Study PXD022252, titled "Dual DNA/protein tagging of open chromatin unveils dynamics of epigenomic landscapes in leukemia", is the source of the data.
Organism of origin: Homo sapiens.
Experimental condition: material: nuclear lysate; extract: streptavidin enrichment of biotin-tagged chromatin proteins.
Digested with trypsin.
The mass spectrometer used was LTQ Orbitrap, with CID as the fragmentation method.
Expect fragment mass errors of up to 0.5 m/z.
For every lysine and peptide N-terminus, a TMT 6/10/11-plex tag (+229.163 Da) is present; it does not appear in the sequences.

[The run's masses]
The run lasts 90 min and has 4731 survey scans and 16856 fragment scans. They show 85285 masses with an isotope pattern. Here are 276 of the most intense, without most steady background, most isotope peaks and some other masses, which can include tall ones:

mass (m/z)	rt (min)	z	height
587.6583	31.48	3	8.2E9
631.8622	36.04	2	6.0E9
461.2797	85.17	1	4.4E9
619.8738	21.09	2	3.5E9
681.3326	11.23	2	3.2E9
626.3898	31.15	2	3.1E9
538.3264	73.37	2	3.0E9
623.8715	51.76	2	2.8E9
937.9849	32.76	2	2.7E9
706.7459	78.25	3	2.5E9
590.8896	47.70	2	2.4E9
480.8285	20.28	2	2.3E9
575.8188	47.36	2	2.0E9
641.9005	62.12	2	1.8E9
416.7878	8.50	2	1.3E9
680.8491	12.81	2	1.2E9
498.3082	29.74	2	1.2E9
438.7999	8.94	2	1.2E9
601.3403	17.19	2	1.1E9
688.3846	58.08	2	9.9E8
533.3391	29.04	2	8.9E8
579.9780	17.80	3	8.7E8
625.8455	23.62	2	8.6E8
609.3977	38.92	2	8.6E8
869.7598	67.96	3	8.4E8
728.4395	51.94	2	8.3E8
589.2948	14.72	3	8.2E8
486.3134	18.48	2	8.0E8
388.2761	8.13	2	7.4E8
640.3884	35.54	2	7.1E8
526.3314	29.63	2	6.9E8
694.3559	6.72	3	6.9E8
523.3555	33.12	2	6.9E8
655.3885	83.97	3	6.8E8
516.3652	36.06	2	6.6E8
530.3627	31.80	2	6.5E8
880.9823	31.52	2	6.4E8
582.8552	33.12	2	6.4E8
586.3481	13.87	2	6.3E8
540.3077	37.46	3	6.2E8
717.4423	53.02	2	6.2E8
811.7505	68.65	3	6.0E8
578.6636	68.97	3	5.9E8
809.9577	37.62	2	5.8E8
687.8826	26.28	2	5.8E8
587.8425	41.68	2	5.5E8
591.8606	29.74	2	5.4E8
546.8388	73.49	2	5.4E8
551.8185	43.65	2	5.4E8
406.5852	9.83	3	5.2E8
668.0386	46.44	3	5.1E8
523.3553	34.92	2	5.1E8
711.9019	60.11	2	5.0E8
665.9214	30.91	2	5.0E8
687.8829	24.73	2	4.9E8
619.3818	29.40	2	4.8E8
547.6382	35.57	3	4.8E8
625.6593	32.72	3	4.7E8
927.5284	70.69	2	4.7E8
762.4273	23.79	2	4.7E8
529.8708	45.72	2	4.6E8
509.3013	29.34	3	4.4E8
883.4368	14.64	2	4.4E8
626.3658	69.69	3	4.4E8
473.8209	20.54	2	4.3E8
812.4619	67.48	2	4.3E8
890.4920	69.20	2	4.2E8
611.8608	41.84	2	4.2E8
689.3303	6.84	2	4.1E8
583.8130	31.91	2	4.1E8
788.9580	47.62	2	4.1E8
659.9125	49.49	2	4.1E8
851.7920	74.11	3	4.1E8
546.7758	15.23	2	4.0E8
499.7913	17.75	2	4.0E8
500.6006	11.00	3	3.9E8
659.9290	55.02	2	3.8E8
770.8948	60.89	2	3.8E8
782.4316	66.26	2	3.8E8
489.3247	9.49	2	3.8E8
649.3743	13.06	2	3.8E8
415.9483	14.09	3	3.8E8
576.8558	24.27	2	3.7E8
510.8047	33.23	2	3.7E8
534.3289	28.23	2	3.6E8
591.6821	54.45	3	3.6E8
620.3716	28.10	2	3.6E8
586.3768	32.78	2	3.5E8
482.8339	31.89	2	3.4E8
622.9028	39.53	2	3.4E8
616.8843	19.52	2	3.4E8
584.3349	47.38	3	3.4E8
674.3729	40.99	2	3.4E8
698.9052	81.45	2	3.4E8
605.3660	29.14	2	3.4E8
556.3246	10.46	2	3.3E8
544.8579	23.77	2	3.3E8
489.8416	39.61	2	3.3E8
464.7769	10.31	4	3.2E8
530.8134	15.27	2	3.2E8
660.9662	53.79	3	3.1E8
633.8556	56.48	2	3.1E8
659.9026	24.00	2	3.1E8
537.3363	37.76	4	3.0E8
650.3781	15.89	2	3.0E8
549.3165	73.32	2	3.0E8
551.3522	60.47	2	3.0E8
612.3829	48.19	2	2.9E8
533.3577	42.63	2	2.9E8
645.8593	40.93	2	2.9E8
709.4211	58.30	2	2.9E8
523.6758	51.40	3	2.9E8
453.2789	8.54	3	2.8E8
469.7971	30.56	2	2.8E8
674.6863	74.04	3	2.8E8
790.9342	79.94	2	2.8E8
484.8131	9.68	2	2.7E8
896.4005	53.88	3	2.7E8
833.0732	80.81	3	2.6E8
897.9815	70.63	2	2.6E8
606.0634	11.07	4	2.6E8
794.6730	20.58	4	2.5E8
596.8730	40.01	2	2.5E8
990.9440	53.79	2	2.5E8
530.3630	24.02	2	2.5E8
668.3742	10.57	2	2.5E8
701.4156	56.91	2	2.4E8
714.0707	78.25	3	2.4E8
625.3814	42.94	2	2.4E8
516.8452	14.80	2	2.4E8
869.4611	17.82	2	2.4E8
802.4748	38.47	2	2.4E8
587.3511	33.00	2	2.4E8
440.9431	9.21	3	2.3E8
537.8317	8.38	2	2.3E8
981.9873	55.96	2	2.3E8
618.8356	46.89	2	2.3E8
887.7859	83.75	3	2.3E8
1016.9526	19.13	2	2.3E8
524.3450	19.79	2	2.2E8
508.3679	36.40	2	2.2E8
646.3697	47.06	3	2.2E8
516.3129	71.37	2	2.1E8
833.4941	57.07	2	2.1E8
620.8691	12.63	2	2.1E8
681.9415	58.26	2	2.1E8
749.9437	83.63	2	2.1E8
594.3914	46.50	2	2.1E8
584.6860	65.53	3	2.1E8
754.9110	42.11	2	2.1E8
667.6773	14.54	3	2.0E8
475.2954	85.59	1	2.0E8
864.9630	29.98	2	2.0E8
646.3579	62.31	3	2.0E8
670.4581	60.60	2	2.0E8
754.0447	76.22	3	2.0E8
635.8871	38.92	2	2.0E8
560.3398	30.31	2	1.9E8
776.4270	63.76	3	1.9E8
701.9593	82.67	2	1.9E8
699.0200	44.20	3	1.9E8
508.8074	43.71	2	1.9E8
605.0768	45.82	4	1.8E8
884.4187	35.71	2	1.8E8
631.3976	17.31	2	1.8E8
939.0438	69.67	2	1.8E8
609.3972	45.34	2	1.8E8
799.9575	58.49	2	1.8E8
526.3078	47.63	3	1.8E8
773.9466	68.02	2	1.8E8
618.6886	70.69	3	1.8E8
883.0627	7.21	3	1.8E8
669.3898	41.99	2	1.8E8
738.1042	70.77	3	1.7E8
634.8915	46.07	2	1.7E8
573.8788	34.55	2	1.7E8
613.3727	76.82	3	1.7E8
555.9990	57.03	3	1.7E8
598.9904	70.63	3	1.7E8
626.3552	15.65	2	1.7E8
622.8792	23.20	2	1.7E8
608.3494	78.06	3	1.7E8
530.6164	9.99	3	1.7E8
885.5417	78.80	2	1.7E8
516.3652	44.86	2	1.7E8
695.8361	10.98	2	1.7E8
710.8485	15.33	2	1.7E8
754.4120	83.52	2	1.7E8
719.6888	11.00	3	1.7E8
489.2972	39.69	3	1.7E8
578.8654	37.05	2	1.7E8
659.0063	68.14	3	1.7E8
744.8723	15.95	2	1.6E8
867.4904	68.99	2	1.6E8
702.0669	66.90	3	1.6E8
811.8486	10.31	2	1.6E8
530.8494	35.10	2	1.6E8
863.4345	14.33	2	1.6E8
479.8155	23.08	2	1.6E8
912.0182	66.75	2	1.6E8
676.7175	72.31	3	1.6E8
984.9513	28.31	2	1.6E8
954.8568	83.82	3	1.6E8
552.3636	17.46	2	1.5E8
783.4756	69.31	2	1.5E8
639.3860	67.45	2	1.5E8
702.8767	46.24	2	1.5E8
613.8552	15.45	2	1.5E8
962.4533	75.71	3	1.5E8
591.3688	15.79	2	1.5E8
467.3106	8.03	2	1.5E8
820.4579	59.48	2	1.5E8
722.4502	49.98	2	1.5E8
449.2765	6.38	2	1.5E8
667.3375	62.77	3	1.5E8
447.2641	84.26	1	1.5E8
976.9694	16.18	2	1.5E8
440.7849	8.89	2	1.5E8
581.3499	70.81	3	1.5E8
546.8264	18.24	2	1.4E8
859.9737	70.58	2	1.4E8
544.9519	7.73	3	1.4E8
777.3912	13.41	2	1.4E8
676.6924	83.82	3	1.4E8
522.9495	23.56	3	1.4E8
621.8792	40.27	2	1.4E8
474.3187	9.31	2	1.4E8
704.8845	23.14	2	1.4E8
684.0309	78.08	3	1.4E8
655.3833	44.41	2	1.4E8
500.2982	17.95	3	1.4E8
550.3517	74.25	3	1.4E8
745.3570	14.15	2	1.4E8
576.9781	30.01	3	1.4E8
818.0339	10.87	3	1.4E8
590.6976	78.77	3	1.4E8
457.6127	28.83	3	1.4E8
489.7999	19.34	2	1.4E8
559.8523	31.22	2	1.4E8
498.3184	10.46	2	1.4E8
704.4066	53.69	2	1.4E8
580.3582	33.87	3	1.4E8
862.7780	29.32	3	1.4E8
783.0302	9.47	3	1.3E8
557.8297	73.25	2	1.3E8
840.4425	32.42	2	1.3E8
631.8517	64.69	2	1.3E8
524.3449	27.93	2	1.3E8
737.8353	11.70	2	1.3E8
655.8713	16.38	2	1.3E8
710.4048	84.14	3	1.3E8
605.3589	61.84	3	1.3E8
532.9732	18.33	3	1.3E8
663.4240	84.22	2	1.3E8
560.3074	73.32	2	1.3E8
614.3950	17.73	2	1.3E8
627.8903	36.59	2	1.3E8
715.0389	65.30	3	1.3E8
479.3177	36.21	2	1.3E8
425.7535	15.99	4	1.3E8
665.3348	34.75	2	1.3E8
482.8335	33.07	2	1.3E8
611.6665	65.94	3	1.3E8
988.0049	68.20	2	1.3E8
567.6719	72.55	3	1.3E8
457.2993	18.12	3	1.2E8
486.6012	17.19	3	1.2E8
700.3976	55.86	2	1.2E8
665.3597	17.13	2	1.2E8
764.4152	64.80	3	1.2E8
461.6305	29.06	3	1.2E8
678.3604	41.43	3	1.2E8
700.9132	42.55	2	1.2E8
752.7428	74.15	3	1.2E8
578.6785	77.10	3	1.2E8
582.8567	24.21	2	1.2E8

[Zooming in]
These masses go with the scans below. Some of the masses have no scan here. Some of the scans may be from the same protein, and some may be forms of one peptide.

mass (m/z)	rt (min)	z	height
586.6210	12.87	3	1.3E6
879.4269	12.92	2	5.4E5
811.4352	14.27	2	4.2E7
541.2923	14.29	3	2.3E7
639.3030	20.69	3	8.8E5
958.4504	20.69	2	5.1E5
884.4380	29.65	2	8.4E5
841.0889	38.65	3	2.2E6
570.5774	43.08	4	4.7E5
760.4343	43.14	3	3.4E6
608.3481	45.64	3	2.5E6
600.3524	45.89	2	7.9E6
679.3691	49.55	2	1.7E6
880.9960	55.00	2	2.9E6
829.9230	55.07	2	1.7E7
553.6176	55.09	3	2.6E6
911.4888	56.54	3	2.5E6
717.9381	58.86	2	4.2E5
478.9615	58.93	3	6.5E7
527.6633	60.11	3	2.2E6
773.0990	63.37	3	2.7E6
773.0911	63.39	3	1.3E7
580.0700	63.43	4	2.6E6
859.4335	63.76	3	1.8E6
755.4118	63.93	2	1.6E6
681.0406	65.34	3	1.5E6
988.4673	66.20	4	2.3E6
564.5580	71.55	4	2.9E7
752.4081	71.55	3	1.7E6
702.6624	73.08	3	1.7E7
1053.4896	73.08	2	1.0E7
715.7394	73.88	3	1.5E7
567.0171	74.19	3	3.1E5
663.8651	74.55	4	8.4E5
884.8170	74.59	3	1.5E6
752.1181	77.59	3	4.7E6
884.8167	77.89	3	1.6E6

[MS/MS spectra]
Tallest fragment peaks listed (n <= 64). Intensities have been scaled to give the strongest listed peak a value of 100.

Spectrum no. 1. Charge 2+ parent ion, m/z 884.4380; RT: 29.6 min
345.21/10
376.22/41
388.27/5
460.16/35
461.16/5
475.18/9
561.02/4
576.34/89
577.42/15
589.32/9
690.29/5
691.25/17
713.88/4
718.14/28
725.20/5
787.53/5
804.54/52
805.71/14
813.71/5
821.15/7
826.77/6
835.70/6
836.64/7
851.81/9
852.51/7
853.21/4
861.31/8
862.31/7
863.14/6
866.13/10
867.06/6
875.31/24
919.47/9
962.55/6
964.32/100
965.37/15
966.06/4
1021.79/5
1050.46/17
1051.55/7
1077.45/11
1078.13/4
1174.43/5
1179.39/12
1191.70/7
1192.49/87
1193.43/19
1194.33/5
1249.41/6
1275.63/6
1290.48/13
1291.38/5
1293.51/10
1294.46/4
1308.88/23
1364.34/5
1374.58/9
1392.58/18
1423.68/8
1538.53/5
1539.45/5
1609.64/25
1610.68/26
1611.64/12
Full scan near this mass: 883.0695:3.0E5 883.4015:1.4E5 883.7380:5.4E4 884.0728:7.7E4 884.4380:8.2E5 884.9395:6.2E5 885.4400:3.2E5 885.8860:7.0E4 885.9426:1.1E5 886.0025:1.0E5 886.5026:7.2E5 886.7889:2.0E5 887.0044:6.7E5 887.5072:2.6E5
Ion assignments: b1 (345.21) | y1 (376.22) | b2 (460.16) | b2 isotope (461.16) | y2 (475.18) | y3 (576.34) | y3 isotope (577.42) | b3 (589.32) | a4 (690.29) | y4 (691.25) | b4 (718.14) | y5-NH3 (787.53) | y5 (804.54) | y5 isotope (805.71) | precursor-H2O++ (875.31) | y6 (919.47) | b6 (964.32) | b6 isotope (965.37) | y7 (1050.46) | y7 isotope (1051.55) | b7 (1077.45) | b8-H2O (1174.43) | y8 (1179.39) | b8 (1192.49) | b8 isotope (1193.43) | b9-H2O (1275.63) | b9 (1293.51) | b9 isotope (1294.46) | b10-H2O (1374.58) | b10 (1392.58) | y10 (1423.68)
Proposed sequence: DDEEMDIDTVK
Estimated confidence: 0.99
Source protein: Snurportin-1 (SNUPN, O95149)

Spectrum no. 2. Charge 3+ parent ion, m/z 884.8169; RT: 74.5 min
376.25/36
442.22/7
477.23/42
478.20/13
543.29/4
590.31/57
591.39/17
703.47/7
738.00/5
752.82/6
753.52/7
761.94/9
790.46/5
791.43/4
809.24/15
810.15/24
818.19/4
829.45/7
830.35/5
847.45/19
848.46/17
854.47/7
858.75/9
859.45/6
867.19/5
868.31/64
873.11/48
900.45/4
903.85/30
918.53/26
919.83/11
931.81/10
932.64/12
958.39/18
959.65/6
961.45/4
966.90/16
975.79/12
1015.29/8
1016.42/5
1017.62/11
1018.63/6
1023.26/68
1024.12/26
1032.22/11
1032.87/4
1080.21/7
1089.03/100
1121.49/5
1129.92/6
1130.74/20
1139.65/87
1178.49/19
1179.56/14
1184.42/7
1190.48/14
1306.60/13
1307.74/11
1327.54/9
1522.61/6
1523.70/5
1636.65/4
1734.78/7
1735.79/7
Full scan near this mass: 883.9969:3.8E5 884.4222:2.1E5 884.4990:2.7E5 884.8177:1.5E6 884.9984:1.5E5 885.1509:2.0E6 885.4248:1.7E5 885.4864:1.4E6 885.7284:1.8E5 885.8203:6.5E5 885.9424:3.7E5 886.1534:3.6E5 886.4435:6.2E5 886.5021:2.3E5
Ion assignments: y1 (376.25) | y2 (477.23) | y2 isotope (478.20) | y3 (590.31) | y3 isotope (591.39) | y4 (703.47) | y12++ (738.00) | b11-H2O++ (752.82) | b11++ (761.94) | y5 (790.46) | b12-H2O++ (809.24) | b12++ (818.19) | y6 (847.45) | b13-H2O++ (858.75) | b13++ (868.31) | y7-H2O (900.45) | y7 (918.53) | b15++ (931.81) | b6 (958.39) | b16-H2O++ or b16-NH3++ (966.90) | b16++ (975.79) | b7 (1015.29) | b7 isotope (1016.42) | y8 (1017.62) | y8 isotope (1018.63) | b17-H2O++ (1023.26) | b17++ (1032.22) | b18++ (1089.03) | b19-H2O++ (1129.92) | y9 (1130.74) | b8 (1178.49) | b8 isotope (1179.56) | b9 (1306.60) | b9 isotope (1307.74) | b11 (1522.61) | b11 isotope (1523.70) | b13 (1734.78) | b13 isotope (1735.79)
Proposed sequence: ELEDLEGYQN[Deamidated]TIVAGSLITK
Estimated confidence: 0.85
Alternatives: ELEDLEGYQ[Deamidated]NTIVAGSLITK [0.05]
The peaks do not settle the modification site.
Source protein: Pre-mRNA-processing factor 40 homolog A (PRPF40A, O75400)

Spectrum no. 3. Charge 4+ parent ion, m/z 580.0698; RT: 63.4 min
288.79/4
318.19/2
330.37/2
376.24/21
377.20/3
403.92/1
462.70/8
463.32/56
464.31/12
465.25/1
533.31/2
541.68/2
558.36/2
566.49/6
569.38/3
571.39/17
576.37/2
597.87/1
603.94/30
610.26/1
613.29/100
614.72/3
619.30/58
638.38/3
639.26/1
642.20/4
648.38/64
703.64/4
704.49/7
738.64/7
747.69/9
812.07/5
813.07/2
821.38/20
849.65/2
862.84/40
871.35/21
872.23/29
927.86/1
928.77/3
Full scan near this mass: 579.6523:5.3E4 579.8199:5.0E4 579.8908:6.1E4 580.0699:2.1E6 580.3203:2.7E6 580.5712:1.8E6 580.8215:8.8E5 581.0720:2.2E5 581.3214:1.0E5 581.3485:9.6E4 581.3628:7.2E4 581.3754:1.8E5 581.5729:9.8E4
Ion assignments: y3++ (288.79) | y1 (376.24) | y1 isotope (377.20) | y2 (463.32) | y2 isotope (464.31) | y8-H2O++ (569.38) | y3 (576.37) | b9++ (638.38) | b11++ (747.69) | b12-H2O++ (812.07) | b12++ (821.38) | b13-H2O++ or b13-NH3++ (862.84) | b13++ (871.35)
Proposed sequence: NIVQEDHPIMSFTISK
Estimated confidence: 0.99
Source protein: WD repeat-containing protein 26 (WDR26, Q9H7D7)

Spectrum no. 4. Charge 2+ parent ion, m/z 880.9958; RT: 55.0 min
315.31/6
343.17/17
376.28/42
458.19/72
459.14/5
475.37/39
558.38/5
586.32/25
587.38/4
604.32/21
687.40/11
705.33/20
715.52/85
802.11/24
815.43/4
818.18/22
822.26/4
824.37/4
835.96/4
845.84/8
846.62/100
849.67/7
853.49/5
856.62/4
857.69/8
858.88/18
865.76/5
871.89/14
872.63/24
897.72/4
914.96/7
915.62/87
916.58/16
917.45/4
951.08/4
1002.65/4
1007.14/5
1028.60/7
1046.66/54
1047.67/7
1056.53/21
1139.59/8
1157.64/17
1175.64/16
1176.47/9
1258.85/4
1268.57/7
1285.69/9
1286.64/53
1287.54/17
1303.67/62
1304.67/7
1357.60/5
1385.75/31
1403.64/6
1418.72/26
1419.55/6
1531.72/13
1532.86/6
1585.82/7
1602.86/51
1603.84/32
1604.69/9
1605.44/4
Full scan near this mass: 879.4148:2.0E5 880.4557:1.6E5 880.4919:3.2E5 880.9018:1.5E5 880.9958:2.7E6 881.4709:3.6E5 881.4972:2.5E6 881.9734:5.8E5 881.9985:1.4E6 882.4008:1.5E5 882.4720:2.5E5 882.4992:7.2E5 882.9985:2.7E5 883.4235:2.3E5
Ion assignments: a1 (315.31) | b1 (343.17) | y1 (376.28) | b2 (458.19) | b2 isotope (459.14) | y2 (475.37) | a3 (558.38) | b3 (586.32) | y3 (604.32) | a4 or y4-H2O (687.40) | y4 (705.33) | b4 (715.52) | precursor-H2O++ (871.89) | y6 (915.62) | y6 isotope (916.58) | y7 (1046.66) | y7 isotope (1047.67) | b7 (1056.53) | b8-H2O (1139.59) | b8 (1157.64) | y8 (1175.64) | y8 isotope (1176.47) | b9-H2O (1268.57) | y9-H2O (1285.69) | b9 (1286.64) | b9 isotope (1287.54) | y9 (1303.67) | y9 isotope (1304.67) | b10 (1385.75) | y10 (1418.72) | y10 isotope (1419.55)
Proposed sequence: LDQEMPLTEVK
Estimated confidence: 0.99
Source protein: AT-rich interactive domain-containing protein 4A (ARID4A, P29374)

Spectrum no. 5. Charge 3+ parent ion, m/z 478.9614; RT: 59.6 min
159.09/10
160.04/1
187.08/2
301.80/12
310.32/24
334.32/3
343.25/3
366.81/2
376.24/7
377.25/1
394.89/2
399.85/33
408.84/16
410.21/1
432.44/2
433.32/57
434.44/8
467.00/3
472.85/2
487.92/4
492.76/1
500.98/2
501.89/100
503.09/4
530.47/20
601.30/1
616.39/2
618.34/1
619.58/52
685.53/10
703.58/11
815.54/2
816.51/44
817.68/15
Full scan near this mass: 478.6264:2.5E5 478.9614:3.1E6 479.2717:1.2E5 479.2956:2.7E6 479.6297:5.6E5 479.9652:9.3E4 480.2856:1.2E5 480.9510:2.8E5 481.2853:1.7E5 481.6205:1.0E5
Ion assignments: imm W (159.09) | y3++ (310.32) | b5-H2O++ (343.25) | y4++ (366.81) | y1 (376.24) | y1 isotope (377.25) | b6-H2O++ (399.85) | b6++ (408.84) | y2 (433.32) | y2 isotope (434.44) | b7++ (501.89) | b8++ (530.47) | b4 (616.39) | y3 (619.58) | b5 (703.58) | b6 (816.51) | b6 isotope (817.68)
Proposed sequence: ATITSLWGK
Estimated confidence: 0.99
Source protein: Hemoglobin subunit gamma-2 (HBG2, P69892) (or a close relative)

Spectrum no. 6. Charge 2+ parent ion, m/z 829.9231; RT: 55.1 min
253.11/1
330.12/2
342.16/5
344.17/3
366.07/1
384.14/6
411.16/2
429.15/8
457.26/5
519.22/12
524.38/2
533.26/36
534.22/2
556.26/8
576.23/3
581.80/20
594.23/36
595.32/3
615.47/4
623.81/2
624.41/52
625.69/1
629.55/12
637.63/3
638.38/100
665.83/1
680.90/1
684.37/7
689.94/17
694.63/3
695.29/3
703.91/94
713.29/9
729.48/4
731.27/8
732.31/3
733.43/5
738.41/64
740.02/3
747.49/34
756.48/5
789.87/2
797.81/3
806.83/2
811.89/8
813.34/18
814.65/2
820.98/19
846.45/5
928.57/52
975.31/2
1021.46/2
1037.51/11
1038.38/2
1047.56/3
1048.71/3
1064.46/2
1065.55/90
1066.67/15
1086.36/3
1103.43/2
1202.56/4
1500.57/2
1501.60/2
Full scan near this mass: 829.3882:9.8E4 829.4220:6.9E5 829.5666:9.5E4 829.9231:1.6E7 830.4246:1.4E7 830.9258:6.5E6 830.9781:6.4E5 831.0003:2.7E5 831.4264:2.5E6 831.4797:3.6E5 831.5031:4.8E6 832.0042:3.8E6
Ion assignments: y2 (253.11) | b1 (344.17) | y3 (384.14) | a2 (429.15) | b2 (457.26) | b7++ (533.26) | b3 (556.26) | y5-H2O (576.23) | b8++ (581.80) | y5 (594.23) | y5 isotope (595.32) | b9++ (638.38) | b4 (684.37) | b10++ (703.91) | y6-H2O (713.29) | y6 (731.27) | y6 isotope (732.31) | b11++ (747.49) | b5 (813.34) | precursor-H2O++ (820.98) | y7 (846.45) | b6 (928.57) | y8 (975.31) | a7 (1037.51) | b7-H2O (1047.56) | b7-H2O isotope (1048.71) | b7 (1065.55) | b7 isotope (1066.67) | y9-NH3 (1086.36) | y9 (1103.43) | y10 (1202.56)
Proposed sequence: NIVQEDHPIMSF
Estimated confidence: 0.99
Source protein: WD repeat-containing protein 26 (WDR26, Q9H7D7)

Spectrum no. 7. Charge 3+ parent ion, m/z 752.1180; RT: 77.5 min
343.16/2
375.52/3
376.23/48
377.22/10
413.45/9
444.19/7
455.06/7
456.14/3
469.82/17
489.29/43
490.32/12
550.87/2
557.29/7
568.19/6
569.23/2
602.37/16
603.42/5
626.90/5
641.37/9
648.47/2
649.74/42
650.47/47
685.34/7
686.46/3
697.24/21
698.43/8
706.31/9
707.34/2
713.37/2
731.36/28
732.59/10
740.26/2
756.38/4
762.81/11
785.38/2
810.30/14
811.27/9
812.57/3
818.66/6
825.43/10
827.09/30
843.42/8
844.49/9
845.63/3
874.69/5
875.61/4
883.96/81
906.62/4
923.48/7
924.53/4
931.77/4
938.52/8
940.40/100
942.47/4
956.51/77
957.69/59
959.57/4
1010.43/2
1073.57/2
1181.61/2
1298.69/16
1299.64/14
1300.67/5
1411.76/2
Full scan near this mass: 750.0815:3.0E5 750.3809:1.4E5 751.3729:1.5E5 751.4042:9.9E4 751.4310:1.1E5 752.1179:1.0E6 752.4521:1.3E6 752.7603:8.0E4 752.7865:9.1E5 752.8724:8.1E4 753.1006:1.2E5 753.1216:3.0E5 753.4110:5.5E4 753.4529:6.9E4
Ion assignments: y1 (376.23) | y1 isotope (377.22) | b2 (444.19) | y2 (489.29) | y2 isotope (490.32) | b3 (557.29) | y3 (602.37) | y3 isotope (603.42) | y9-NH3++ or y9-H2O++ (641.37) | b10++ (648.47) | y9++ (649.74) | b4 (685.34) | b4 isotope (686.46) | y10++ or b11++ (706.31) | y4-H2O (713.37) | y4 (731.36) | b5 (756.38) | b12++ (762.81) | y12++ (785.38) | b6-H2O (825.43) | b13++ (827.09) | b6 (843.42) | y5 (844.49) | y5 isotope (845.63) | b14++ (883.96) | b7-H2O (938.52) | b15++ (940.40) | y6-NH3 (942.47) | b7 (956.51) | b7 isotope (957.69) | y6 (959.57) | y7 (1073.57) | b9 (1181.61) | y9 (1298.69) | y9 isotope (1299.64) | y10 (1411.76)
Proposed sequence: TILQASLPQNDIEILK
Estimated confidence: 0.99
Source protein: Intermembrane lipid transfer protein VPS13C (VPS13C, Q709C8)

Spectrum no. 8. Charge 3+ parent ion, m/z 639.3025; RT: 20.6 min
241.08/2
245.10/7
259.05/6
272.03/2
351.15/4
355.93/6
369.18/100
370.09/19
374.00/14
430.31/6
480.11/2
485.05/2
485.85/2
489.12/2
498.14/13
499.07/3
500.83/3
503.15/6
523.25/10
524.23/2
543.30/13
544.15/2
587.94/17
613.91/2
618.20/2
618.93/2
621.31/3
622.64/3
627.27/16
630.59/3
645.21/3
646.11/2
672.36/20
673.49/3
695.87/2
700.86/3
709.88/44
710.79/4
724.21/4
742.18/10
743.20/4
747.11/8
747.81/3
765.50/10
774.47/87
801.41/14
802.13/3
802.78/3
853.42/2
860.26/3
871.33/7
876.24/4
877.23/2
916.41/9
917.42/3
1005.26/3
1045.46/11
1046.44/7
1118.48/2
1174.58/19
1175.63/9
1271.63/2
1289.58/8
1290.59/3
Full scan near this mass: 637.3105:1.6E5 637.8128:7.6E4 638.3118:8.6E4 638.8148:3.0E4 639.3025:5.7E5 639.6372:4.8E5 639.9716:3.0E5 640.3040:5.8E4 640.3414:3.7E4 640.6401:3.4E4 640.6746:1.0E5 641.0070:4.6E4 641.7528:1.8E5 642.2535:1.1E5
Ion assignments: y3-H2O (351.15) | y3 (369.18) | y3 isotope (370.09) | b2 (430.31) | y4 (498.14) | y4 isotope (499.07) | y8++ (500.83) | b7++ (523.25) | b3 (543.30) | b3 isotope (544.15) | b8++ (587.94) | y10++ (622.64) | y5 (627.27) | b9++ (645.21) | b4 (672.36) | b4 isotope (673.49) | b10-H2O++ (700.86) | b10++ (709.88) | y6-H2O (724.21) | y6 (742.18) | y6 isotope (743.20) | b11-H2O++ (765.50) | b11++ (774.47) | b5 (801.41) | b6 (916.41) | b6 isotope (917.42) | b7 (1045.46) | b7 isotope (1046.44) | b8 (1174.58) | b8 isotope (1175.63) | b9 (1289.58) | b9 isotope (1290.59)
Proposed sequence: SILEEDEEDEEPPR
Estimated confidence: 0.99
Source protein: PWWP domain-containing DNA repair factor 3A (PWWP3A, Q2TAK8)

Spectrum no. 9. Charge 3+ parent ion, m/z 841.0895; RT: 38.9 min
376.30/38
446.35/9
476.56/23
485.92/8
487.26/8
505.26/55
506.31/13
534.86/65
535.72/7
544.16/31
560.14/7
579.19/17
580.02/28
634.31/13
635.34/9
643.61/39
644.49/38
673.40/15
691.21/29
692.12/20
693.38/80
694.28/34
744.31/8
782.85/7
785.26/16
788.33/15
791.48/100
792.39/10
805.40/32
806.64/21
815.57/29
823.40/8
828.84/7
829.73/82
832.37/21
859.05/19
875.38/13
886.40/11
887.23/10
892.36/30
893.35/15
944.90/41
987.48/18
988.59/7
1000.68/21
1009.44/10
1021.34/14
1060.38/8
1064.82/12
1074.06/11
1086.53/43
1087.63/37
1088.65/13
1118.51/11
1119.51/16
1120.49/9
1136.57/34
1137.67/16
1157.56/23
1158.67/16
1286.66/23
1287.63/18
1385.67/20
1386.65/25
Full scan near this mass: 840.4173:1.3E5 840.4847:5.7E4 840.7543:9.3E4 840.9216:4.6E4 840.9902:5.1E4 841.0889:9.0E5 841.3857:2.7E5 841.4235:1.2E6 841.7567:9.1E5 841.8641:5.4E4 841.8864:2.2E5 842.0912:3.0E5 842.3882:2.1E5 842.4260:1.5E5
Ion assignments: y1 (376.30) | y2-H2O (487.26) | y2 (505.26) | y2 isotope (506.31) | b9++ (579.19) | y3 (634.31) | b10++ (643.61) | y4 (691.21) | b11++ (693.38) | b5 (785.26) | y5-NH3 (788.33) | y5 (805.40) | b13++ (815.57) | b14++ (859.05) | y6-NH3 (875.38) | b6 (886.40) | y6 (892.36) | y6 isotope (893.35) | b16++ (944.90) | b7 (987.48) | b7 isotope (988.59) | b17++ (1009.44) | y7 (1021.34) | b8 (1086.53) | b8 isotope (1087.63) | y8-H2O (1118.51) | y8 (1136.57) | y8 isotope (1137.67) | b9 (1157.56) | b9 isotope (1158.67) | b10 (1286.66) | b10 isotope (1287.63) | b11 (1385.67)
Proposed sequence: SEPELTTVAEVDESNGEEK
Estimated confidence: 0.99
Source protein: Pleckstrin homology domain-containing family A member 5 (PLEKHA5, Q9HAU0)

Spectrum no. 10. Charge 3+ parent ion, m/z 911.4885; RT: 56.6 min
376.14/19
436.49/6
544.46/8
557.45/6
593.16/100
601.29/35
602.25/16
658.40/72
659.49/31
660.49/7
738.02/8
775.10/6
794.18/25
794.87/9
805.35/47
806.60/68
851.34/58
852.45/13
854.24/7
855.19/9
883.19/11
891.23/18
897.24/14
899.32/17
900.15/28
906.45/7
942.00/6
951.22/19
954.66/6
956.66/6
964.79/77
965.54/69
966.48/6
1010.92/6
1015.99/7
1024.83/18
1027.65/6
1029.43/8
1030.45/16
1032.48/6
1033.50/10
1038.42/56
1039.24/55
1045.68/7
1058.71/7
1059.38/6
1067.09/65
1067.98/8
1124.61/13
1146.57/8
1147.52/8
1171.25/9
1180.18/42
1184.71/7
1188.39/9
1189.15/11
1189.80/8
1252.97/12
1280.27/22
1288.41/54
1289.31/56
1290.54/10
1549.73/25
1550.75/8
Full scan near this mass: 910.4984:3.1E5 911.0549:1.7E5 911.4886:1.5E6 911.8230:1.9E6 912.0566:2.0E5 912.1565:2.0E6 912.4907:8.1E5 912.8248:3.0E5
Ion assignments: y1 (376.14) | b5++ (436.49) | b8++ (593.16) | y3 (601.29) | y3 isotope (602.25) | y4 (658.40) | y4 isotope (659.49) | y12++ (775.10) | b12++ (794.18) | y5 (805.35) | b13++ (851.34) | b5-NH3 (854.24) | y14++ (883.19) | b14-NH3++ or b14-H2O++ (899.32) | b15++ (964.79) | b16-NH3++ or b16-H2O++ (1029.43) | y7 (1032.48) | b16++ (1038.42) | y8 (1146.57) | b8 (1184.71) | y19++ (1188.39)
Proposed sequence: QTQQRPTDMSALNNLFGPQK
Estimated confidence: 0.99
Source protein: SCY1-like protein 2 (SCYL2, Q6P3W7)

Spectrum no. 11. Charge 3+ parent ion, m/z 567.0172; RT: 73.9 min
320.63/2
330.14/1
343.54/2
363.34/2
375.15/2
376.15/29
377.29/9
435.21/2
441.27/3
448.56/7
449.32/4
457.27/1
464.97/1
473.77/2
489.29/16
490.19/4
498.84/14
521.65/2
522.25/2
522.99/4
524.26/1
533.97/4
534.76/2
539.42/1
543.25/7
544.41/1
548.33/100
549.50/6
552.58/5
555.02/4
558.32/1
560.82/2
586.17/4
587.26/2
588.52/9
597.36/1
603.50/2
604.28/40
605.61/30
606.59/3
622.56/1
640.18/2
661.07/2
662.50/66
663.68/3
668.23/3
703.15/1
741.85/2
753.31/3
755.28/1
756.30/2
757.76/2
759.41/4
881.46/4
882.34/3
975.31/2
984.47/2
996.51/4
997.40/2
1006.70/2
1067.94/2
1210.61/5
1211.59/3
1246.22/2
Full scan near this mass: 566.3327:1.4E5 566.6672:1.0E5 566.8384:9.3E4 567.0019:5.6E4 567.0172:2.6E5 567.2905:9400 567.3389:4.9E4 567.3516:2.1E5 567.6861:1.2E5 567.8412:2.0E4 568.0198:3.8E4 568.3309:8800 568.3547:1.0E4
Ion assignments: y1 (376.15) | b6++ (441.27) | y2 (489.29) | y2 isotope (490.19) | b7++ (498.84) | b3 (543.25) | b3 isotope (544.41) | b8++ (548.33) | y3 (604.28) | b9++ (605.61) | b4 (640.18) | b10++ (662.50) | b5 (753.31) | b6 (881.46) | b7 (996.51) | b7 isotope (997.40) | b9 (1210.61) | b9 isotope (1211.59)
Proposed sequence: LLSPLQDVDIK
Estimated confidence: 0.99
Source protein: Lysine-specific demethylase 5B (KDM5B, Q9UGL1)

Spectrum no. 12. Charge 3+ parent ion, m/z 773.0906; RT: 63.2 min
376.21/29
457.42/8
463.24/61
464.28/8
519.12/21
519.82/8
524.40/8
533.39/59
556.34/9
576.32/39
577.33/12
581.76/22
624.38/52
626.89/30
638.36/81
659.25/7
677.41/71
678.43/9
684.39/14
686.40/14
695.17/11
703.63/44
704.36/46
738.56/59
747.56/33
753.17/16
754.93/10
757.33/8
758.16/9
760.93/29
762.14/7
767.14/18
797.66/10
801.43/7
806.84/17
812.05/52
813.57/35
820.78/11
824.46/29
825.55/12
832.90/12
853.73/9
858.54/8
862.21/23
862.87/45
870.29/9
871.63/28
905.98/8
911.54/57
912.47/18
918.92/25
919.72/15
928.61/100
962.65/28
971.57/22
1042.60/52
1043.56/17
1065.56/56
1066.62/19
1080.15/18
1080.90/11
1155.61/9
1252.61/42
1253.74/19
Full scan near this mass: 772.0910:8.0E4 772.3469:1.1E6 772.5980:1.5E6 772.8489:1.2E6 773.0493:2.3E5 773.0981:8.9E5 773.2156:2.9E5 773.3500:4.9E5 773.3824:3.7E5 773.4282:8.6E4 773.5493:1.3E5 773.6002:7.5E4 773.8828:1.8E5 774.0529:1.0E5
Same neutral mass as scan 3, at another charge and at about the same time. Recurring here: that scan's b9++, b11++, b13++, y1, y2 and y3.
Ion assignments: y1 (376.21) | b2 (457.42) | y2 (463.24) | y2 isotope (464.28) | b7++ (533.39) | b3 (556.34) | y3 (576.32) | y3 isotope (577.33) | b8++ (581.76) | y9++ (626.89) | b9++ (638.36) | y4 (677.41) | y4 isotope (678.43) | b4 (684.39) | y10-H2O++ (686.40) | b10++ (704.36) | b11-H2O++ (738.56) | b11++ (747.56) | y11++ (753.17) | precursor-H2O+++ (767.14) | b12-H2O++ (812.05) | b5 (813.57) | b12++ (820.78) | y5 (824.46) | y5 isotope (825.55) | b13++ (871.63) | y6 (911.54) | y6 isotope (912.47) | b14-H2O++ (918.92) | b15-H2O++ (962.65) | b15++ (971.57) | y7 (1042.60) | y7 isotope (1043.56) | b7 (1065.56) | b7 isotope (1066.62) | y8 (1155.61) | y9 (1252.61) | y9 isotope (1253.74)
Proposed sequence: NIVQEDHPIMSFTISK
Estimated confidence: 0.99
Source protein: WD repeat-containing protein 26 (WDR26, Q9H7D7)

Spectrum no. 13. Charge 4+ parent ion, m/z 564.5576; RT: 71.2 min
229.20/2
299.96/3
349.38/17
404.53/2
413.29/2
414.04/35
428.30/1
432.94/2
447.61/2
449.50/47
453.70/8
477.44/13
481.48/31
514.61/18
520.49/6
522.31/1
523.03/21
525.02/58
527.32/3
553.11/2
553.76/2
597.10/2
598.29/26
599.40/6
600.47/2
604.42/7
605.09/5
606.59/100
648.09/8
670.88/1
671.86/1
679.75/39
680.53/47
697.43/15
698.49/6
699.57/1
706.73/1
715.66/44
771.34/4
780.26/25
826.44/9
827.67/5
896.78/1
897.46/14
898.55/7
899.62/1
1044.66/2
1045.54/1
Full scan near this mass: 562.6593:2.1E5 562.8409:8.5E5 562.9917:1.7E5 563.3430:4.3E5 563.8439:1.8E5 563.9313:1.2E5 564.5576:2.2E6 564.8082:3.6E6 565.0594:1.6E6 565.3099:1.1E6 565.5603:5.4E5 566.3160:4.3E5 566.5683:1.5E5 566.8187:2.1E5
Ion assignments: b5++ (349.38) | b7++ (449.50) | y11+++ (453.70) | y12+++ (477.44) | y8++ (481.48) | y13+++ (520.49) | b8++ (523.03) | y9++ (525.02) | b3 (527.32) | b4 (598.29) | b4 isotope (599.40) | b9++ (604.42) | y10++ (606.59) | b10++ (648.09) | y11++ (679.75) | b5 (697.43) | b5 isotope (698.49) | y12++ (715.66) | y13++ (780.26) | b6 (826.44) | b7 (897.46) | b7 isotope (898.55) | b8 (1044.66) | b8 isotope (1045.54)
Proposed sequence: LLAAVEAFYSPPSHDRPR
Estimated confidence: 0.99
Source protein: Calcium homeostasis endoplasmic reticulum protein (CHERP, Q8IWX8)

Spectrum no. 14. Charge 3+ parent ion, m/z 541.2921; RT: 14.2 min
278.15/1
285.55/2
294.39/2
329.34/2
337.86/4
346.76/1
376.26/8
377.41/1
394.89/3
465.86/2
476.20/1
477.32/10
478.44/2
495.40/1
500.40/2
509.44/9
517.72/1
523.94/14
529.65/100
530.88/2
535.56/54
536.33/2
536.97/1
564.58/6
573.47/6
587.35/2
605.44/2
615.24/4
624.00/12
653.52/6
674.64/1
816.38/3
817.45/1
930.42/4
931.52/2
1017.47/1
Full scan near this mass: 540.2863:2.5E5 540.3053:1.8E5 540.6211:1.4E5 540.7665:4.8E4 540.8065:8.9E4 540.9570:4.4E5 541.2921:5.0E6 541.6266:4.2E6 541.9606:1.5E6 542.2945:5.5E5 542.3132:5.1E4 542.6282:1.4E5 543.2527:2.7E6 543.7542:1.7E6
Ion assignments: y4-H2O++ (337.86) | y1 (376.26) | y1 isotope (377.41) | y5-H2O++ (394.89) | b5++ (465.86) | y2 (477.32) | y2 isotope (478.44) | b6-H2O++ (500.40) | b6++ (509.44) | precursor-H2O+++ (535.56) | b7++ (573.47) | y3 (605.44) | b8++ (624.00) | b3 (653.52) | b4 (816.38) | b4 isotope (817.45) | b5 (930.42) | b5 isotope (931.52) | b6 (1017.47)
Proposed sequence: PYYYNSQTK
Estimated confidence: 0.99
Source protein: Pre-mRNA-processing factor 40 homolog A (PRPF40A, O75400)

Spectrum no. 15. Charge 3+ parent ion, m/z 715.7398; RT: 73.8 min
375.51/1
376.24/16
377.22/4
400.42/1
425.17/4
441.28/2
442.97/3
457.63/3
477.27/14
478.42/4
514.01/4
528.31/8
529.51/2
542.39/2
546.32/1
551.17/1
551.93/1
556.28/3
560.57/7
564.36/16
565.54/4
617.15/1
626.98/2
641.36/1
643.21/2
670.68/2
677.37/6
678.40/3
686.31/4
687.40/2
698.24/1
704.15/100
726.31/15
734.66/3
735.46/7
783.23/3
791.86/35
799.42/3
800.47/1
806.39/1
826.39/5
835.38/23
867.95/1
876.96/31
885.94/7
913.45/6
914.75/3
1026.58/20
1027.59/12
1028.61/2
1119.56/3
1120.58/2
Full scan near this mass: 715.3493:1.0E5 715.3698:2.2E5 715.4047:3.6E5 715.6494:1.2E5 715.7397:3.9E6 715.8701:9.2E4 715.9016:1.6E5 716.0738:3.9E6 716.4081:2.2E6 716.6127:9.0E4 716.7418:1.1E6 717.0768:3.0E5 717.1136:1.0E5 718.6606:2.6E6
Ion assignments: y1 (376.24) | y1 isotope (377.22) | y2 (477.27) | y2 isotope (478.42) | y3 (564.36) | y3 isotope (565.54) | b9++ (626.98) | y4 (677.37) | y4 isotope (678.40) | b4 (686.31) | b4 isotope (687.40) | b11-H2O++ or b11-NH3++ (726.31) | b12++ (791.86) | b5 (799.42) | b5 isotope (800.47) | b13++ or y13-H2O++ (835.38) | b14-H2O++ (876.96) | b6 (913.45) | b7 (1026.58) | b7 isotope (1027.59) | y8 (1119.56) | y8 isotope (1120.58)
Proposed sequence: EVDILNLPESELSTK
Estimated confidence: 0.99
Source protein: AT-rich interactive domain-containing protein 4A (ARID4A, P29374)

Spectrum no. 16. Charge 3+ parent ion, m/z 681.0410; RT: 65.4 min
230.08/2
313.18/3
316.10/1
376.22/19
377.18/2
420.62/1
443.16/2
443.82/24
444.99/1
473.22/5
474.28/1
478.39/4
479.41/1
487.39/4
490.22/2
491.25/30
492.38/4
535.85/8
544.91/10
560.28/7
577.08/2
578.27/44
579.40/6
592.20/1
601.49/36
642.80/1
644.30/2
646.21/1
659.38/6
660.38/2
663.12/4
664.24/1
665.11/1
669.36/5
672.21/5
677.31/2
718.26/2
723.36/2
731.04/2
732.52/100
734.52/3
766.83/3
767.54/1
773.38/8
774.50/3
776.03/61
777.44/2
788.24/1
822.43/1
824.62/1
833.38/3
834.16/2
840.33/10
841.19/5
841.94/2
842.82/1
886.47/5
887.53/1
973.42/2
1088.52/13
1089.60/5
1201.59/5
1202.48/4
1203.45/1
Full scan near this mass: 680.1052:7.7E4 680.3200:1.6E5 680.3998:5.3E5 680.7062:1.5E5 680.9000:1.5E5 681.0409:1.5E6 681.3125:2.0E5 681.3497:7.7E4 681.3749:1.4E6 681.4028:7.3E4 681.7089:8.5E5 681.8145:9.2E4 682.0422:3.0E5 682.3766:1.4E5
Ion assignments: y1 (376.22) | y1 isotope (377.18) | b6++ (443.82) | y2-H2O (473.22) | y2-H2O isotope (474.28) | b7-H2O++ (478.39) | b7++ (487.39) | y2 (491.25) | y2 isotope (492.38) | b8-H2O++ (535.85) | b8++ (544.91) | y3-H2O (560.28) | y3 (578.27) | y3 isotope (579.40) | b9++ (601.49) | b4 (644.30) | y4-H2O (659.38) | y4 (677.31) | b11++ (732.52) | b12-H2O++ (766.83) | b5 (773.38) | b5 isotope (774.50) | b12++ (776.03) | b13++ (833.38) | y5 (840.33) | y5 isotope (841.19) | b6 (886.47) | b6 isotope (887.53) | b8 (1088.52) | b8 isotope (1089.60) | b9 (1201.59) | b9 isotope (1202.48)
Proposed sequence: AETLELSDLYVSDK
Estimated confidence: 0.99
Source protein: EH domain-binding protein 1 (EHBP1, Q8NDI1)

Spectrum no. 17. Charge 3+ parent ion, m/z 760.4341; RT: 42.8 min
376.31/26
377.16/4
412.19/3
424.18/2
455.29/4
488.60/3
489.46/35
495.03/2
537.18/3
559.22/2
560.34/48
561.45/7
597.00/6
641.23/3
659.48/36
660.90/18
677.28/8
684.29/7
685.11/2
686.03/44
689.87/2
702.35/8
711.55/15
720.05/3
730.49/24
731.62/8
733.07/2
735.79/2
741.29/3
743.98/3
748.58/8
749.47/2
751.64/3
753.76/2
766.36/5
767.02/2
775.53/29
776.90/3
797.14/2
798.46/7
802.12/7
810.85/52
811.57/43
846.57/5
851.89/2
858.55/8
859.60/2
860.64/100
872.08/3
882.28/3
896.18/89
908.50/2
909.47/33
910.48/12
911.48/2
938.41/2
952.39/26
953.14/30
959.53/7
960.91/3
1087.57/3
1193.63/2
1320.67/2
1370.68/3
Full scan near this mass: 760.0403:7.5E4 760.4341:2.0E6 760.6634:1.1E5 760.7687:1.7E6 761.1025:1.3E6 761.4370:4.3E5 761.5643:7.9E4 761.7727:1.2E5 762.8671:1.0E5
Ion assignments: y1 (376.31) | y1 isotope (377.16) | b2 (424.18) | b7++ (455.29) | y2 (489.46) | b3 (537.18) | y3 (560.34) | y3 isotope (561.45) | b10++ (597.00) | y4 (659.48) | b11++ (660.90) | y11-NH3++ or y11-H2O++ (677.28) | b4 (684.29) | b4 isotope (685.11) | y11++ (686.03) | b12-H2O++ (702.35) | b12++ (711.55) | y5 (730.49) | y5 isotope (731.62) | b5 (741.29) | b13-H2O++ (766.36) | b13++ (775.53) | y14++ (798.46) | b14++ (810.85) | y6 (858.55) | y6 isotope (859.60) | b15++ (860.64) | y15++ (872.08) | b16++ (896.18) | b7 (909.47) | b7 isotope (910.48) | b17++ (952.39) | y7 (959.53) | y8 (1087.57) | b11 (1320.67) | y11 (1370.68)
Proposed sequence: GHLFGPAPGEQTQAVAIK
Estimated confidence: 0.99
Source protein: Tyrosine-protein kinase transmembrane receptor ROR2 (ROR2, Q01974)

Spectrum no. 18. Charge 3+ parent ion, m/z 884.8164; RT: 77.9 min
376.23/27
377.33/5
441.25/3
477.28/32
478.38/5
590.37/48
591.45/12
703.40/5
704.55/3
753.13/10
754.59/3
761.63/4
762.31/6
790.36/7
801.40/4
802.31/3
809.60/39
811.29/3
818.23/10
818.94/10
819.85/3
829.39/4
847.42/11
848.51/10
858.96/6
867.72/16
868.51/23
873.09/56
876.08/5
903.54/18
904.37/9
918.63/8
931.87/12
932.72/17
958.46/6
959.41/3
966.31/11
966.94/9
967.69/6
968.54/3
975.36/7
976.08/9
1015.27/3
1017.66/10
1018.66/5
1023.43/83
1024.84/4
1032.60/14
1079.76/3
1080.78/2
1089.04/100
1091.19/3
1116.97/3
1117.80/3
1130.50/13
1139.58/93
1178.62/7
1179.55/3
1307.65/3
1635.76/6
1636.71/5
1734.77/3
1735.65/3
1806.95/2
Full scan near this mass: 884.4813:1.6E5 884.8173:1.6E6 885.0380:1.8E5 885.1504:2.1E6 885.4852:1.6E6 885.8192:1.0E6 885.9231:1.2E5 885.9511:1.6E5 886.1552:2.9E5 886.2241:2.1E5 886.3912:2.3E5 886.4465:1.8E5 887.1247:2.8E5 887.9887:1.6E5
The same precursor as scan 2, but 3 min later. A modification may sit on another residue here, which would move the fragments between the two sites. The peaks in common include scan 2's y1, y2, y3, y4, y5, y6, y7 and y8.
Ion assignments: y1 (376.23) | y1 isotope (377.33) | y2 (477.28) | y2 isotope (478.38) | y3 (590.37) | y3 isotope (591.45) | y4 (703.40) | y5 (790.36) | a5 (801.40) | b12-H2O++ (809.60) | b12++ (818.23) | b5 (829.39) | y6 (847.42) | b13-H2O++ (858.96) | b13++ (867.72) | b14++ or y15-H2O++ (903.54) | y7 (918.63) | b15++ (931.87) | b6 (958.46) | b6 isotope (959.41) | b16-H2O++ (966.31) | b16++ (975.36) | y8 (1017.66) | y8 isotope (1018.66) | b17-H2O++ (1023.43) | b18-H2O++ (1079.76) | b18++ (1089.04) | y18++ (1091.19) | b19++ (1139.58) | b8 (1178.62) | b8 isotope (1179.55) | b9 (1307.65) | b12 (1635.76) | b12 isotope (1636.71) | b13 (1734.77) | b13 isotope (1735.65) | y15-NH3 (1806.95)
Proposed sequence: ELEDLEGYQ[Deamidated]NTIVAGSLITK
Estimated confidence: 0.50
Alternatives: ELEDLEGYQN[Deamidated]TIVAGSLITK [0.45]
The peaks do not settle the modification site.
Source protein: Pre-mRNA-processing factor 40 homolog A (PRPF40A, O75400)

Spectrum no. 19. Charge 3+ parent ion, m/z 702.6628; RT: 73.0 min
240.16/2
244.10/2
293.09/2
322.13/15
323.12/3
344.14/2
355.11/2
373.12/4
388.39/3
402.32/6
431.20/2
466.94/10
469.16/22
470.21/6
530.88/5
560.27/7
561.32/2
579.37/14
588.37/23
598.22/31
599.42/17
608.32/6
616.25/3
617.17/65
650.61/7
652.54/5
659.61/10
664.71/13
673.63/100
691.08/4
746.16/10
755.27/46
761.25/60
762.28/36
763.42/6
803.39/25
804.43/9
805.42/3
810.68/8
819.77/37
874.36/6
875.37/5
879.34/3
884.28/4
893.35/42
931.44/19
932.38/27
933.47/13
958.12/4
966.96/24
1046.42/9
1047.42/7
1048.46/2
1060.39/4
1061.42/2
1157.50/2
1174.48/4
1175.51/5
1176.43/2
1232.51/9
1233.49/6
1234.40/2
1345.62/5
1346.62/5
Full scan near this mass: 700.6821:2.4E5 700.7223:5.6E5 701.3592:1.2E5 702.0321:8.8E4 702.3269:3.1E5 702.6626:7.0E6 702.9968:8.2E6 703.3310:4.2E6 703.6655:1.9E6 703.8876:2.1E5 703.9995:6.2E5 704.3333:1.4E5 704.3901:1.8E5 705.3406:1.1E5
Ion assignments: y2 (322.13) | b1 (344.14) | b2 (431.20) | y3 (469.16) | y3 isotope (470.21) | b7++ (530.88) | b3 (560.27) | b3 isotope (561.32) | b8-H2O++ or y9-NH3++ (579.37) | b8++ (588.37) | y4 (598.22) | b4 or b9++ (617.17) | b10-H2O++ or b10-NH3++ (664.71) | b10++ (673.63) | b11++ (755.27) | y5 (761.25) | y5 isotope (762.28) | b5 (803.39) | b5 isotope (804.43) | b12++ (819.77) | y6 (874.36) | b13++ (893.35) | y7 (931.44) | b6 (932.38) | b6 isotope (933.47) | y8 (1046.42) | y8 isotope (1047.42) | b7 (1060.39) | b7 isotope (1061.42) | y9 (1174.48) | b8 (1175.51) | b8 isotope (1176.43) | b9 (1232.51) | b9 isotope (1233.49) | b10 (1345.62) | b10 isotope (1346.62)
Proposed sequence: NSEGWEQN[Deamidated]GLYEFFR
Estimated confidence: 0.99
Source protein: Calcium homeostasis endoplasmic reticulum protein (CHERP, Q8IWX8)

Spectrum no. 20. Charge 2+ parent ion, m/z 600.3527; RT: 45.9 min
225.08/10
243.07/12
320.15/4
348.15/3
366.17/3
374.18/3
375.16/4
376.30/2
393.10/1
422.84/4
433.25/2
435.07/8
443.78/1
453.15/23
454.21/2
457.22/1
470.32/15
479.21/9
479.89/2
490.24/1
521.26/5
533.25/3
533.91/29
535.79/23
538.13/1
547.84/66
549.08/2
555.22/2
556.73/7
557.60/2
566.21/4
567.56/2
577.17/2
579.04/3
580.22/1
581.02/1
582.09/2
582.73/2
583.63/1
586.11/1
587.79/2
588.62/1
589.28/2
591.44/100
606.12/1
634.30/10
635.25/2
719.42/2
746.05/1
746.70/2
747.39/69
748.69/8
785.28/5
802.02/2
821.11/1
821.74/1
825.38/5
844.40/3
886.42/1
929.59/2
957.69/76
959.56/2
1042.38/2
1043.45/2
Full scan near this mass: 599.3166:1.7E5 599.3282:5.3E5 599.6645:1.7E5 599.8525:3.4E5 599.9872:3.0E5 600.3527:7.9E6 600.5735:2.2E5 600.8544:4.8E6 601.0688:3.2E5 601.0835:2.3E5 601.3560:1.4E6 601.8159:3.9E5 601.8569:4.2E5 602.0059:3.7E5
Ion assignments: y2-H2O (225.08) | y2 (243.07) | y4 (453.15) | y4 isotope (454.21) | b2 (521.26) | b7++ (547.84) | y5 (566.21) | precursor-H2O++ (591.44) | b3 (634.30) | b3 isotope (635.25) | b4 (747.39) | b5 (844.40) | a6 (929.59) | b6 (957.69)
Proposed sequence: YQILPLHS
Estimated confidence: 0.99
Source protein: ATP-dependent RNA helicase A (DHX9, Q08211)

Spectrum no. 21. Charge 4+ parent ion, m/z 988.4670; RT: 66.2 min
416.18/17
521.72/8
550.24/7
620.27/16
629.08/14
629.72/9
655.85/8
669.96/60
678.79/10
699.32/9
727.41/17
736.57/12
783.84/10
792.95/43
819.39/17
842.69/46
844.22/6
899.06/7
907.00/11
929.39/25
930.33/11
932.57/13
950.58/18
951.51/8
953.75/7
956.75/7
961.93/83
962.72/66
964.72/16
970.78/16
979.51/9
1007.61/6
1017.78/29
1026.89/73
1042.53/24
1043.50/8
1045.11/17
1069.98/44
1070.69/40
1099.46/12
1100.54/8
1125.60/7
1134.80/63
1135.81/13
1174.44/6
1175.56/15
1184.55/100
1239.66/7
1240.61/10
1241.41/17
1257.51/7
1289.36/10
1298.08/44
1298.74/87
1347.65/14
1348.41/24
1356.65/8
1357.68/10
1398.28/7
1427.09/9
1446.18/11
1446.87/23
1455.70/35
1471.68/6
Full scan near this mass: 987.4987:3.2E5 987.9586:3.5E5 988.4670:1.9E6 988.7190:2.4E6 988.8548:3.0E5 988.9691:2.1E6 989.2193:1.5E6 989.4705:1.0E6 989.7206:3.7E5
Ion assignments: b2 (416.18) | b8++ (521.72) | b9++ (550.24) | b12++ or y18-H2O+++ (678.79) | b5 (699.32) | b13++ (736.57) | b14++ (792.95) | y7 (819.39) | y24+++ (899.06) | b16++ (907.00) | b7 (929.39) | b7 isotope (930.33) | y8 or y25+++ (932.57) | b17++ (950.58) | y17++ (961.93) | y27+++ (970.78) | y18++ (1026.89) | b8 (1042.53) | b8 isotope (1043.50) | y19++ (1069.98) | b9 (1099.46) | b9 isotope (1100.54) | y20-H2O++ (1125.60) | y20++ (1134.80) | y21++ (1184.55) | b11-H2O (1239.66) | y22++ (1240.61) | b11 (1257.51) | y23++ (1298.08) | y24++ (1347.65) | b12 (1356.65) | y25++ (1398.28) | y26++ (1427.09) | y27-H2O++ (1446.18) | b13 (1471.68)
Proposed sequence: ADPGEDDLGGTVDIVESEPENDHGVELLDQNSSIR
Estimated confidence: 0.99
Source protein: Zinc finger Y-chromosomal protein (ZFY, P08048) (or a close relative)

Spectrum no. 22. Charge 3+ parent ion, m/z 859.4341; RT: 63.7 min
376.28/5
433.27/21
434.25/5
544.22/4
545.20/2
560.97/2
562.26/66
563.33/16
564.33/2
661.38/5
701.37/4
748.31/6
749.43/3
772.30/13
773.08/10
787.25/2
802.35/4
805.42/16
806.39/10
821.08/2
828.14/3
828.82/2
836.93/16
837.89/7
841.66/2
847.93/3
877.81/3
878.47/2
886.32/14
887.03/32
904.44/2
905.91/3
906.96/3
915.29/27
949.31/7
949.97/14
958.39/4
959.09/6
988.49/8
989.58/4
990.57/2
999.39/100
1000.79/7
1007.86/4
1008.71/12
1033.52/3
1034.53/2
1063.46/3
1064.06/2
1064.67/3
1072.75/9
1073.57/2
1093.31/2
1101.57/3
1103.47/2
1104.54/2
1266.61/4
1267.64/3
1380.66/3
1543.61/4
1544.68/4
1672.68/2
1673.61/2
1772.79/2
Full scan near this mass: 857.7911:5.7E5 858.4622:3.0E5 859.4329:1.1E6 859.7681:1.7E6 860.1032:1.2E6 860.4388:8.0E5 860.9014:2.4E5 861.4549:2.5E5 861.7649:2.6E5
Ion assignments: y1 (376.28) | y2 (433.27) | y2 isotope (434.25) | y3-H2O (544.22) | y3 (562.26) | y3 isotope (563.33) | y4 (661.38) | b5 (701.37) | y5 (748.31) | y5 isotope (749.43) | b11++ (772.30) | b6 (802.35) | y6 (805.42) | y6 isotope (806.39) | b12++ (836.93) | b13++ (886.32) | y7 (904.44) | b14-H2O++ (905.91) | b14++ (915.29) | b15++ (958.39) | b7 (988.49) | b7 isotope (989.58) | b16-H2O++ or b16-NH3++ (999.39) | b16++ (1007.86) | y8 (1033.52) | y8 isotope (1034.53) | b17-H2O++ (1063.46) | b17++ (1072.75) | b8 (1103.47) | b8 isotope (1104.54) | b9 (1266.61) | b9 isotope (1267.64) | b10 (1380.66) | b11 (1543.61) | b11 isotope (1544.68) | b12 (1672.68) | b12 isotope (1673.61)
Proposed sequence: AGTELTWDYNYEVGSVEGK
Estimated confidence: 0.99
Source protein: Histone-lysine N-methyltransferase SETDB1 (SETDB1, Q15047)

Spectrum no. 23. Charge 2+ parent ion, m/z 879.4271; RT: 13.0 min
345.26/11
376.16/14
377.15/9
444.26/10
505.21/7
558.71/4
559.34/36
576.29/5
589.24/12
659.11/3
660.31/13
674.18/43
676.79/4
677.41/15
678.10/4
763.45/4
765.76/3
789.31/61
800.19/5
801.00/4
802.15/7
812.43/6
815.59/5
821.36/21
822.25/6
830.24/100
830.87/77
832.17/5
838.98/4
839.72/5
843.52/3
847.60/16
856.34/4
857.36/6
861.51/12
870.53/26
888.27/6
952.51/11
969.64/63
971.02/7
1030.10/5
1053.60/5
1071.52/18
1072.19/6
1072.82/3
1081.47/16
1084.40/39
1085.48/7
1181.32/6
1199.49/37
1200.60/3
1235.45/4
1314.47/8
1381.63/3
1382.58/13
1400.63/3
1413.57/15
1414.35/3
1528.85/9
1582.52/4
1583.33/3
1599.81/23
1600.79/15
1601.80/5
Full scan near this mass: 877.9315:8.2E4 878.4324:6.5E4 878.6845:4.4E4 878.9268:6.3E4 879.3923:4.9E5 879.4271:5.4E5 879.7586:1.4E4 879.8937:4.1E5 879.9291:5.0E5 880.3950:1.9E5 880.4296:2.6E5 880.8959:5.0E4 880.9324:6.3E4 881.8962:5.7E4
Ion assignments: b1 (345.26) | y1 (376.16) | b2 (444.26) | y2 (505.21) | b3 (559.34) | y3 (576.29) | y4-NH3 (660.31) | b4 (674.18) | y4 (677.41) | b5 (789.31) | precursor-H2O++ (870.53) | b6 or y6-NH3 (952.51) | y6 (969.64) | b7 (1081.47) | y7 (1084.40) | y7 isotope (1085.48) | y8 (1199.49) | y8 isotope (1200.60) | b9-H2O (1235.45) | y9 (1314.47) | b10 (1382.58) | y10 (1413.57)
Proposed sequence: DVDDDYETAEK
Estimated confidence: 0.99
Source protein: AT-rich interactive domain-containing protein 4A (ARID4A, P29374)

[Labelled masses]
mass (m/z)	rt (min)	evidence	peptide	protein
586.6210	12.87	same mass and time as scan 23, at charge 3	DVDDDYETAEK	ARID4A
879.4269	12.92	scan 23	DVDDDYETAEK	ARID4A
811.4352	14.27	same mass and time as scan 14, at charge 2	PYYYNSQTK	PRPF40A
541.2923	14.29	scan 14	PYYYNSQTK	PRPF40A
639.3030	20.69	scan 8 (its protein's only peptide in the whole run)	SILEEDEEDEEPPR	PWWP3A (rests on one peptide)
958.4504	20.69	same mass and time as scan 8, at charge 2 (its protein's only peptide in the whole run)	SILEEDEEDEEPPR	PWWP3A (rests on one peptide)
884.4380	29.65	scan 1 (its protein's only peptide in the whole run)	DDEEMDIDTVK	SNUPN (rests on one peptide)
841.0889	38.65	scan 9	SEPELTTVAEVDESNGEEK	PLEKHA5
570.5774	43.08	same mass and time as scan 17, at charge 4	GHLFGPAPGEQTQAVAIK	ROR2
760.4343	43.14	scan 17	GHLFGPAPGEQTQAVAIK	ROR2
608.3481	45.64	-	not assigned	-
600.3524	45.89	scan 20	YQILPLHS	DHX9
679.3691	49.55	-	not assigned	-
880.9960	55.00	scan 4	LDQEMPLTEVK	ARID4A
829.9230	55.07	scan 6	NIVQEDHPIMSF	WDR26
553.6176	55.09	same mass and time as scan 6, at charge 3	NIVQEDHPIMSF	WDR26
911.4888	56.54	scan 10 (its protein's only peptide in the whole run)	QTQQRPTDMSALNNLFGPQK	SCYL2 (rests on one peptide)
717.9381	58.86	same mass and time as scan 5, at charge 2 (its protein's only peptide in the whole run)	ATITSLWGK	HBG2 (or a close relative) (rests on one peptide)
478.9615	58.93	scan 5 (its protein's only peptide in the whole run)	ATITSLWGK	HBG2 (or a close relative) (rests on one peptide)
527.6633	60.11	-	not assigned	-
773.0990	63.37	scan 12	NIVQEDHPIMSFTISK	WDR26
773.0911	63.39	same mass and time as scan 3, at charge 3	NIVQEDHPIMSFTISK	WDR26
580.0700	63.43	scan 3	NIVQEDHPIMSFTISK	WDR26
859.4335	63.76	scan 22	AGTELTWDYNYEVGSVEGK	SETDB1
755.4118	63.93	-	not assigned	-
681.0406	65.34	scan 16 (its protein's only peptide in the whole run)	AETLELSDLYVSDK	EHBP1 (rests on one peptide)
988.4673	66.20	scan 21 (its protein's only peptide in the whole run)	ADPGEDDLGGTVDIVESEPENDHGVELLDQNSSIR	ZFY (or a close relative) (rests on one peptide)
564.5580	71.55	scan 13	LLAAVEAFYSPPSHDRPR	CHERP
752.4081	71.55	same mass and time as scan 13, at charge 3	LLAAVEAFYSPPSHDRPR	CHERP
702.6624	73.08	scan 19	NSEGWEQN[Deamidated]GLYEFFR	CHERP
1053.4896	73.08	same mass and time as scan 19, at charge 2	NSEGWEQN[Deamidated]GLYEFFR	CHERP
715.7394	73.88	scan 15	EVDILNLPESELSTK	ARID4A
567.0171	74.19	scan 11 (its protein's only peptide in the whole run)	LLSPLQDVDIK	KDM5B (rests on one peptide)
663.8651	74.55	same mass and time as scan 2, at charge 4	ELEDLEGYQN[Deamidated]TIVAGSLITK (site uncertain)	PRPF40A
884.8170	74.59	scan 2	ELEDLEGYQN[Deamidated]TIVAGSLITK (site uncertain)	PRPF40A
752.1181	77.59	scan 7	TILQASLPQNDIEILK	VPS13C
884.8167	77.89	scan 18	ELEDLEGYQ[Deamidated]NTIVAGSLITK (site uncertain)	PRPF40A

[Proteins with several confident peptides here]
- Scans 2, 14 and 18: 2 peptides of Pre-mRNA-processing factor 40 homolog A (PRPF40A, O75400). These scans cover residues 197-205 and 214-233 of its 957 residues.
- Scans 3, 6 and 12: 2 peptides of WD repeat-containing protein 26 (WDR26, Q9H7D7). These scans cover residues 521-536 of its 661 residues.
- Scans 4, 15 and 23: 3 peptides of AT-rich interactive domain-containing protein 4A (ARID4A, P29374). These scans cover residues 231-245, 434-444 and 502-512 of its 1257 residues.
- Scans 13 and 19: 2 peptides of Calcium homeostasis endoplasmic reticulum protein (CHERP, Q8IWX8). These scans cover residues 686-718 of its 916 residues.